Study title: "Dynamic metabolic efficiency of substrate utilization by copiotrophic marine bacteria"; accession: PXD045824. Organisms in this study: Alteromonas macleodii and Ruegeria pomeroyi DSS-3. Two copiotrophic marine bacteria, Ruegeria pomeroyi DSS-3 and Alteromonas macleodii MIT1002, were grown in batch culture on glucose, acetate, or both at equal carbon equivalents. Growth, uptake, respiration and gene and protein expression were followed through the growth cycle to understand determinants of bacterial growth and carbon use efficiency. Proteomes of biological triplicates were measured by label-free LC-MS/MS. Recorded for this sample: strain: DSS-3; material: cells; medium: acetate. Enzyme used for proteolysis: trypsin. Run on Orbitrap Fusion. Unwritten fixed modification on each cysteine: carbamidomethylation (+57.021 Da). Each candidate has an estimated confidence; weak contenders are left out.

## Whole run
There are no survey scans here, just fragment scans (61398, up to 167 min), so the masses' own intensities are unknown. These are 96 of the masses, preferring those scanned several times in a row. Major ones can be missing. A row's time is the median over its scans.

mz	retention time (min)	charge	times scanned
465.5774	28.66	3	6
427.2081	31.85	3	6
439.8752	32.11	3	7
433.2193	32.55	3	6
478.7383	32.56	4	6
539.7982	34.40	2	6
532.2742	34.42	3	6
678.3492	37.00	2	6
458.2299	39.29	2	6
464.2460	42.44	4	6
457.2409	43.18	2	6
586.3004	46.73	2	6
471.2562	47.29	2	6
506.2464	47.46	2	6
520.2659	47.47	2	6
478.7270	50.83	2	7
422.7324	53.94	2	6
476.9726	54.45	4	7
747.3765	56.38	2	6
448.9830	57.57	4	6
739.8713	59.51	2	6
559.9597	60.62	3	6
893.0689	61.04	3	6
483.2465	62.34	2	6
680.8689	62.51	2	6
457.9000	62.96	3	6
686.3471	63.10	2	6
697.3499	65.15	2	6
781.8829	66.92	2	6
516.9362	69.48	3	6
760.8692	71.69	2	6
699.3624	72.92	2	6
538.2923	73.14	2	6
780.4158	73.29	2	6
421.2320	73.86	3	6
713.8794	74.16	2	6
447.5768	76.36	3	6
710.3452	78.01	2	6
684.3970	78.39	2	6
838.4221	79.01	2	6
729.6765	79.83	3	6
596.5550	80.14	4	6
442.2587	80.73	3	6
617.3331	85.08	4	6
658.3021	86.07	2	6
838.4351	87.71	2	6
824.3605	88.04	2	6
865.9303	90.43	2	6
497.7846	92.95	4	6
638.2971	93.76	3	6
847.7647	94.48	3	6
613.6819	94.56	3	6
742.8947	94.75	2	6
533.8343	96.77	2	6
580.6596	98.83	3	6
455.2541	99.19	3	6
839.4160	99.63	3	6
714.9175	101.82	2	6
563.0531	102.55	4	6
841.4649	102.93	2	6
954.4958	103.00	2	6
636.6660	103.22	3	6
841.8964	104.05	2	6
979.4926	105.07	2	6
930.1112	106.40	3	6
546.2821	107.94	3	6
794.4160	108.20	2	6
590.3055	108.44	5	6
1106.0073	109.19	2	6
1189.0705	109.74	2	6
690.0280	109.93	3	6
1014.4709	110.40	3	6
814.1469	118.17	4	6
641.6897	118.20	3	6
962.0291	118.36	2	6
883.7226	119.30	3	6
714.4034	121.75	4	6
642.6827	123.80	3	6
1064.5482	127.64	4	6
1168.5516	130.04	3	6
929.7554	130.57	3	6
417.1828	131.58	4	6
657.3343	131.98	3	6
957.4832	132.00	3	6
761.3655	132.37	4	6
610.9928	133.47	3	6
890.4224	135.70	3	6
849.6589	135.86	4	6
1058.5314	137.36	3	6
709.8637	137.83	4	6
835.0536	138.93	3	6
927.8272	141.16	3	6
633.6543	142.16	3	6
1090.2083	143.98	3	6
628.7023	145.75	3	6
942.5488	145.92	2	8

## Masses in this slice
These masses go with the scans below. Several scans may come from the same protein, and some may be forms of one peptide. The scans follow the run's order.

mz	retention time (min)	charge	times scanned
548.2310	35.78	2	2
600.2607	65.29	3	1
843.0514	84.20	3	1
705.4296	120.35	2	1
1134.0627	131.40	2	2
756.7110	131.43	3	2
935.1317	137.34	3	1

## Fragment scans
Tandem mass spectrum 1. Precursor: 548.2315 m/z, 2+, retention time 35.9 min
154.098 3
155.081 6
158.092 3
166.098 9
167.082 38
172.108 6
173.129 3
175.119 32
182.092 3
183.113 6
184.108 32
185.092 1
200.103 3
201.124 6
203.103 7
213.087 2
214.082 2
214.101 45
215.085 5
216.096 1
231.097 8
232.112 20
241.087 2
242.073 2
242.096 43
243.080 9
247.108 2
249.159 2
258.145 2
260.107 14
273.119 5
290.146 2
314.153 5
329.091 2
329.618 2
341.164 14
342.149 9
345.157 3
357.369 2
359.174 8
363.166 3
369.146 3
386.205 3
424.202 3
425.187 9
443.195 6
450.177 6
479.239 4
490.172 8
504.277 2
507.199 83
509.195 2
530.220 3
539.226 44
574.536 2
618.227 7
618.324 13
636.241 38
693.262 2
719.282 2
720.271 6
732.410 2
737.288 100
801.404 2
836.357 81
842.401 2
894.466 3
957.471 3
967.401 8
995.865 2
What each peak is: y1 +R at 175.12 | y2 +D at 290.15 | y3 +C at 450.18 | y4 +G at 507.20 | y5 +E at 636.24 | y6 +T at 737.29 | y6(2+) at 369.15 | y7 +V at 836.36 | y8 +M at 967.40 | b2 +QM at 260.11 | b3 +V at 359.17 | y1-NH3 at 158.09 | y2-NH3 at 273.12 | y4-NH3 at 490.17 | y5-H2O at 618.23 | y6-H2O at 719.28 | b2-H2O at 242.10 | b2-NH3 at 243.08 | b3-H2O at 341.16 | b3-NH3 at 342.15 | b4-NH3 at 443.20 | a2 at 232.11 | p-H2O(2+) at 539.23 | internal-VT-CO at 173.13 | internal-VT-H2O at 183.11 | internal-VT at 201.12 | internal-TE-CO at 203.10 | internal-TE-H2O at 213.09 | internal-TE at 231.10
Rank 1: QMVTEGCDR
Assignment confidence: 0.99
Protein: Ferrochelatase (hemH, Q5LWM0)

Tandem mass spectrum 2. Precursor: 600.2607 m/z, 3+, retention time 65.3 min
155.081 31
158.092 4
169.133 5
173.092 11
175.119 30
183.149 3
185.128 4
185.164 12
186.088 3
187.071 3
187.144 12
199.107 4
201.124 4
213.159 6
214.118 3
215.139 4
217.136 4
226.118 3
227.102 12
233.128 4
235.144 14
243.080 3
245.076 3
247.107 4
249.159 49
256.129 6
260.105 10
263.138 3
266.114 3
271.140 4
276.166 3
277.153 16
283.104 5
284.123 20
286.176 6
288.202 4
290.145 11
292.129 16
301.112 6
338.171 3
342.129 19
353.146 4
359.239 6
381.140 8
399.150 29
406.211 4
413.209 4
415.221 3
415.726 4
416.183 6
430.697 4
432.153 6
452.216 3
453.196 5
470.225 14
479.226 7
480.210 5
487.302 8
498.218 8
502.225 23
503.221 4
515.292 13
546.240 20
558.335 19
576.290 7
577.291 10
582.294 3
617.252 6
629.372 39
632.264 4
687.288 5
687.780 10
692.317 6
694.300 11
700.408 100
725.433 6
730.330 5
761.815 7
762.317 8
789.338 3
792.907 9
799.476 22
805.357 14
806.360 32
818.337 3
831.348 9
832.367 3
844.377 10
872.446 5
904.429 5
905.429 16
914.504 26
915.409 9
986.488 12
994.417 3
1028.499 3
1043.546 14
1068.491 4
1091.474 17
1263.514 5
What each peak is: y3 +CVK at 406.21 | y5 +CQ at 694.30 | y6(2+) +H at 416.18 | y7 +Y at 994.42 | y8 +P at 1091.47 | y8(2+) at 546.24 | y10 +GD at 1263.51 | y10(2+) at 632.26 | y12(2+) +MQ at 761.82 | b2 +YL at 277.15 | b7 at 805.36 | y11-H2O(2+) at 687.29 | y11-NH3(2+) at 687.78 | a2 at 249.16 | y12(2+) iso1 at 762.32
Rank 1: YLMQGDPYHCQCVK
Assignment confidence: 0.99
Protein: Ferrochelatase (hemH, Q5LWM0)
Probably mixed in: TAIANLDPDDR [z=2] - b2 at 173.09 | y1 at 175.12 | b3 at 286.18 | y2 at 290.15 | y4 at 502.23 | y5 at 617.25 | y6 at 730.33 | y7 at 844.38 | y8 at 915.41 | y9 at 1028.50

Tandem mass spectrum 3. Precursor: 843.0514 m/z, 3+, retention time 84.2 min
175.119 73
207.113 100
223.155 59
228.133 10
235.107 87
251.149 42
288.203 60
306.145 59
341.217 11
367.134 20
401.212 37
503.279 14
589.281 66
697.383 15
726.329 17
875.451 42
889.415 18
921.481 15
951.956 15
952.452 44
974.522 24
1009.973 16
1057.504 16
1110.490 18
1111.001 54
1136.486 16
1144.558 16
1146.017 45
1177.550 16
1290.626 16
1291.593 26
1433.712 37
What each peak is: y1 +R at 175.12 | y3 +PE at 401.21 | y5 +GM at 589.28 | y6 +H at 726.33 | y7 +Y at 889.42 | y16(2+) at 951.96 | y19(2+) +AMD at 1110.49 | y20(2+) +A at 1146.02 | b2 +AY at 235.11 | b3 +A at 306.15 | b11 at 1177.55 | b12 +L at 1290.63 | a2 at 207.11 | y16(2+) iso1 at 952.45 | y19(2+) iso1 at 1111.00
Rank 1: AYAAMDSRPDVLVCSYHGMPER isolated at M+2
Assignment confidence: 0.90
Protein: Ferrochelatase (hemH, Q5LWM0)

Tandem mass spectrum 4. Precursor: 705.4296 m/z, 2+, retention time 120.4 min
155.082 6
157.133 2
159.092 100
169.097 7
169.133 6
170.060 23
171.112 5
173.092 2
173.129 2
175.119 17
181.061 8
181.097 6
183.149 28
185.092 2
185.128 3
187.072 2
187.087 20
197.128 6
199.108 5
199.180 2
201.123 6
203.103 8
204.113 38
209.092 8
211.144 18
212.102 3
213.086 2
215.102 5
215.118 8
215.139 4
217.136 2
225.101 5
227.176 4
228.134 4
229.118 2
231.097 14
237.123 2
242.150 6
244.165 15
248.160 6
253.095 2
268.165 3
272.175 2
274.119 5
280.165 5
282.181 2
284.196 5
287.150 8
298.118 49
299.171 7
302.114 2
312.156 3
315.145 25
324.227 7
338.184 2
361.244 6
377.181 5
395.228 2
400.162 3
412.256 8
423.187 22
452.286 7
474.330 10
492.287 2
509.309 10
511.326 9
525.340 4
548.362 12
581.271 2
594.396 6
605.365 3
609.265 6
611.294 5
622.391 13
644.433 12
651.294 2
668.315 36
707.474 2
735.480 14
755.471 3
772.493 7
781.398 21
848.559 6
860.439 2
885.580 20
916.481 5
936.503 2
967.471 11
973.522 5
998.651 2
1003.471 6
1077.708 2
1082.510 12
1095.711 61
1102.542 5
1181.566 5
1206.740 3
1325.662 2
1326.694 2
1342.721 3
What each peak is: y2 +TK at 248.16 | y3 +L at 361.24 | y4 +I at 474.33 | y6 +GI at 644.43 | y7 +Q at 772.49 | y8 +L at 885.58 | y9 +I at 998.65 | y10 +P at 1095.71 | y10(2+) at 548.36 | b2 +WQ at 315.15 | y7-NH3 at 755.47 | y10-H2O at 1077.71 | y11-NH3 at 1206.74 | b2-NH3 at 298.12 | a2 at 287.15 | internal-GII at 284.20 | internal-LQG at 299.17 | internal-PIL at 324.23 | internal-ILQG at 412.26 | internal-QPIL at 452.29 | internal-PILQG at 509.31 | internal-PILQGI at 622.39 | W immonium at 159.09
Rank 1: WQPILQGIILTK
Assignment confidence: 0.99
Protein: Ferrochelatase (hemH, Q5LWM0)

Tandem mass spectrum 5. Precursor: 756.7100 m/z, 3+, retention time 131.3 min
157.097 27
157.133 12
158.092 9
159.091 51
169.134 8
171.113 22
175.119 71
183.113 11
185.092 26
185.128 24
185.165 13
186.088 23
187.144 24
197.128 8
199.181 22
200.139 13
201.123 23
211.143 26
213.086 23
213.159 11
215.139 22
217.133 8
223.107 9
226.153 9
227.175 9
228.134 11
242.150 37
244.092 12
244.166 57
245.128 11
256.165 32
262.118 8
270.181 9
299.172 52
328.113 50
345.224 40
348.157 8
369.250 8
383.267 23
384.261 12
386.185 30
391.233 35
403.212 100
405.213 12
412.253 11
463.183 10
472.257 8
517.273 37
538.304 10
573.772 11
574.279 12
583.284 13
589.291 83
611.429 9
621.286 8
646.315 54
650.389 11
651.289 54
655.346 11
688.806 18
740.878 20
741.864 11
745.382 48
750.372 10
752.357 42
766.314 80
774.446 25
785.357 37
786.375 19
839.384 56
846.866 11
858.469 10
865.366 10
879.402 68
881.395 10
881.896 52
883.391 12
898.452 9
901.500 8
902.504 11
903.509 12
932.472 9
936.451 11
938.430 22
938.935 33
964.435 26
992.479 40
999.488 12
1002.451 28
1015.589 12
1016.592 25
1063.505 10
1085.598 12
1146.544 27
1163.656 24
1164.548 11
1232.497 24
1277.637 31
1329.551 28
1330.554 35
What each peak is: y1 +R at 175.12 | y3 +PM at 403.21 | y4 +W at 589.29 | y5 +Y at 752.36 | y6 +S at 839.38 | y7 +Y at 1002.45 | y9 +DD at 1232.50 | y10 +P at 1329.55 | b2 +VG at 157.10 | b3 +V at 256.17 | b4 +L at 369.25 | y1-NH3 at 158.09 | y3-NH3 at 386.19 | b7-NH3 at 650.39 | p-H2O(3+) at 750.37 | internal-GVL at 270.18 | internal-LAN at 299.17 | internal-PDD at 328.11 | internal-GVLL at 383.27 | internal-LLAN at 412.25 | W immonium at 159.09 | y10 iso1 at 1330.55
Rank 1: VGVLLANLGTPDDYSYWPMR isolated at M+1
Assignment confidence: 0.98
Protein: Ferrochelatase (hemH, Q5LWM0)

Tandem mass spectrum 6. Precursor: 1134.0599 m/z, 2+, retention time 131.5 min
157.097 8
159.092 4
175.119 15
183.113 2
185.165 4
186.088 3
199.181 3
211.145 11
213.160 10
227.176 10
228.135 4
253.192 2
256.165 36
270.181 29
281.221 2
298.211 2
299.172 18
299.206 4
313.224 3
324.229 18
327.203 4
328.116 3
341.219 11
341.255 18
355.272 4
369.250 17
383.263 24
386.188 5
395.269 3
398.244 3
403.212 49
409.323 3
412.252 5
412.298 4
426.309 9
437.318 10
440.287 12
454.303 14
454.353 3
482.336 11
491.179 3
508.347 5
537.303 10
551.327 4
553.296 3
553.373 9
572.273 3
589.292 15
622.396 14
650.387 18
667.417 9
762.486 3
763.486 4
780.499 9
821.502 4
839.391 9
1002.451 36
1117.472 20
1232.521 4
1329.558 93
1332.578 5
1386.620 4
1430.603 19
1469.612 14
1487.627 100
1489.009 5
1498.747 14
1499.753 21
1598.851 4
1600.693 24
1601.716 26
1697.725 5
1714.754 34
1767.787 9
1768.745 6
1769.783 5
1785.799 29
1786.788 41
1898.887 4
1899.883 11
What each peak is: y1 +R at 175.12 | y3 +PM at 403.21 | y4 +W at 589.29 | y6 +SY at 839.39 | y7 +Y at 1002.45 | y8 +D at 1117.47 | y9 +D at 1232.52 | y10 +P at 1329.56 | y11 +T at 1430.60 | y12 +G at 1487.63 | y13 +L at 1600.69 | y14 +N at 1714.75 | y15 +A at 1785.80 | y16 +L at 1898.89 | b2 +VG at 157.10 | b3 +V at 256.17 | b4 +L at 369.25 | b5 +L at 482.34 | b6 +A at 553.37 | b7 +N at 667.42 | b8 +L at 780.50 | y3-NH3 at 386.19 | y4-NH3 at 572.27 | y12-H2O at 1469.61 | y14-NH3 at 1697.73 | y15-H2O at 1767.79 | y15-NH3 at 1768.75 | b7-NH3 at 650.39 | b8-H2O at 762.49 | b15-NH3 at 1498.75 | a4 at 341.26 | internal-VL-CO at 185.17 | internal-AN at 186.09 | internal-LL-CO at 199.18 | internal-VL at 213.16 | internal-LL at 227.18 | internal-NL at 228.14 | internal-GVL at 270.18 | internal-LLA at 298.21 | internal-LAN at 299.17 | internal-PDD at 328.12 | internal-GVLL at 383.26 | internal-PDDY at 491.18 | W immonium at 159.09 | b15-NH3 iso1 at 1499.75 | y15 iso1 at 1786.79
Rank 1: VGVLLANLGTPDDYSYWPMR
Assignment confidence: 0.99
Protein: Ferrochelatase (hemH, Q5LWM0)

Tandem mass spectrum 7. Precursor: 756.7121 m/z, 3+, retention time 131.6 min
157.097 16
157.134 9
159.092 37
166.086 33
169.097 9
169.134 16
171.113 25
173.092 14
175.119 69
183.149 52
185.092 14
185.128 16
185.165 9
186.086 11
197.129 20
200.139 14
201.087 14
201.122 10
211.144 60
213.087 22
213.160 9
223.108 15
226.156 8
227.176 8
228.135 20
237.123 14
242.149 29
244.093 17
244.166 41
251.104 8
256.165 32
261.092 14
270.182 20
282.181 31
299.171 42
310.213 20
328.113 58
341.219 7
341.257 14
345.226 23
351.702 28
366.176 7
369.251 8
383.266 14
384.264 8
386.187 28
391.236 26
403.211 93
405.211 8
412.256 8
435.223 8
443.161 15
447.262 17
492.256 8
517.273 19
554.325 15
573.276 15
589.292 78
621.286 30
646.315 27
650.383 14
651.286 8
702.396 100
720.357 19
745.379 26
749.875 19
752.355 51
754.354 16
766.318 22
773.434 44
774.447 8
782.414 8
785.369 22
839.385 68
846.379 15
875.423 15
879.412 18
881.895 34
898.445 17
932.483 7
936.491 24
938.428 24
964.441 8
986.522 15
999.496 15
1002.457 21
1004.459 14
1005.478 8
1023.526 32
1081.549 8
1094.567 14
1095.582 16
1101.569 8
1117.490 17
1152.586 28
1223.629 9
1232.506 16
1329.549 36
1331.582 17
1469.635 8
What each peak is: y1 +R at 175.12 | y3 +PM at 403.21 | y4 +W at 589.29 | y5 +Y at 752.36 | y6 +S at 839.39 | y7 +Y at 1002.46 | y8 +D at 1117.49 | y9 +D at 1232.51 | y10 +P at 1329.55 | b2 +VG at 157.10 | b3 +V at 256.17 | b4 +L at 369.25 | y3-NH3 at 386.19 | b7-NH3 at 650.38 | a4 at 341.26 | internal-GVL at 270.18 | internal-LAN at 299.17 | internal-PDD at 328.11 | internal-GVLL at 383.27 | internal-LLAN at 412.26 | W immonium at 159.09
Rank 1: VGVLLANLGTPDDYSYWPMR isolated at M+1
Assignment confidence: 0.98
Protein: Ferrochelatase (hemH, Q5LWM0)

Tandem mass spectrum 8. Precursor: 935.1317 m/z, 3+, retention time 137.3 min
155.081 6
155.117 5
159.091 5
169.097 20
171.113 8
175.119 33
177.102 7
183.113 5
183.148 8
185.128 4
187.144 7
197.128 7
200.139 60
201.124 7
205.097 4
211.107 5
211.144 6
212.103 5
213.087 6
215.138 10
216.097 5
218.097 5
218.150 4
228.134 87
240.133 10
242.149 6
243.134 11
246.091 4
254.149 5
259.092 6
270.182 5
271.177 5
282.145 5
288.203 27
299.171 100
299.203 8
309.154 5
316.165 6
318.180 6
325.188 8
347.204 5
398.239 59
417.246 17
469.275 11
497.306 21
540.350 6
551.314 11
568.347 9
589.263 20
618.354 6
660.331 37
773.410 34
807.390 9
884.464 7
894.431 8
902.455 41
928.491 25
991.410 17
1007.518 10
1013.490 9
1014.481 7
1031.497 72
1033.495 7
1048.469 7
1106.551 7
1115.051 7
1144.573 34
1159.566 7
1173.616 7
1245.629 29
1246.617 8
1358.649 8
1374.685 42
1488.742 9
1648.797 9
What each peak is: y1 +R at 175.12 | y2 +I at 288.20 | y3 +E at 417.25 | y5 +NE at 660.33 | y6 +I at 773.41 | y7 +E at 902.46 | y8 +E at 1031.50 | y9 +L at 1144.57 | y10 +T at 1245.63 | y11 +E at 1374.69 | b2 +NI at 228.13 | b3 +A at 299.17 | b4 +V at 398.24 | b5 +V at 497.31 | b6 +A at 568.35 | y8-H2O at 1013.49 | y8-NH3 at 1014.48 | b2-NH3 at 211.11 | b3-NH3 at 282.15 | b6-NH3 at 551.31 | a2 at 200.14 | a3 at 271.18 | a6 at 540.35 | internal-AP at 169.10 | internal-AV at 171.11 | internal-IA at 185.13 | internal-TL-CO at 187.14 | internal-TL-H2O at 197.13 | internal-TL at 215.14 | internal-APA at 240.13 | internal-IE at 243.13 | internal-EE at 259.09 | internal-AVV at 270.18 | internal-PAF at 316.17 | internal-PAFSAD at 589.26
Rank 1: NIAVVAPAFSADCIETLEEINEEIR
Assignment confidence: 0.99
Protein: Ferrochelatase (hemH, Q5LWM0)

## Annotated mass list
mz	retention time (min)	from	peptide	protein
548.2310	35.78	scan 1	QMVTEGCDR	hemH
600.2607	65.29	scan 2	YLMQGDPYHCQCVK	hemH
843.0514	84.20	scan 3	AYAAMDSRPDVLVCSYHGMPER isolated at M+2	hemH
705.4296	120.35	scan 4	WQPILQGIILTK	hemH
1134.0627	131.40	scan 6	VGVLLANLGTPDDYSYWPMR	hemH
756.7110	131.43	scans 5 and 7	VGVLLANLGTPDDYSYWPMR isolated at M+1	hemH
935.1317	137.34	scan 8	NIAVVAPAFSADCIETLEEINEEIR	hemH

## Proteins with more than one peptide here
- Scans 1, 2, 3, 4, 5, 6, 7 and 8: 6 peptides of Ferrochelatase (hemH, Q5LWM0). These scans cover residues 4-23, 43-54, 118-126, 184-219 and 267-291 of its 331 residues.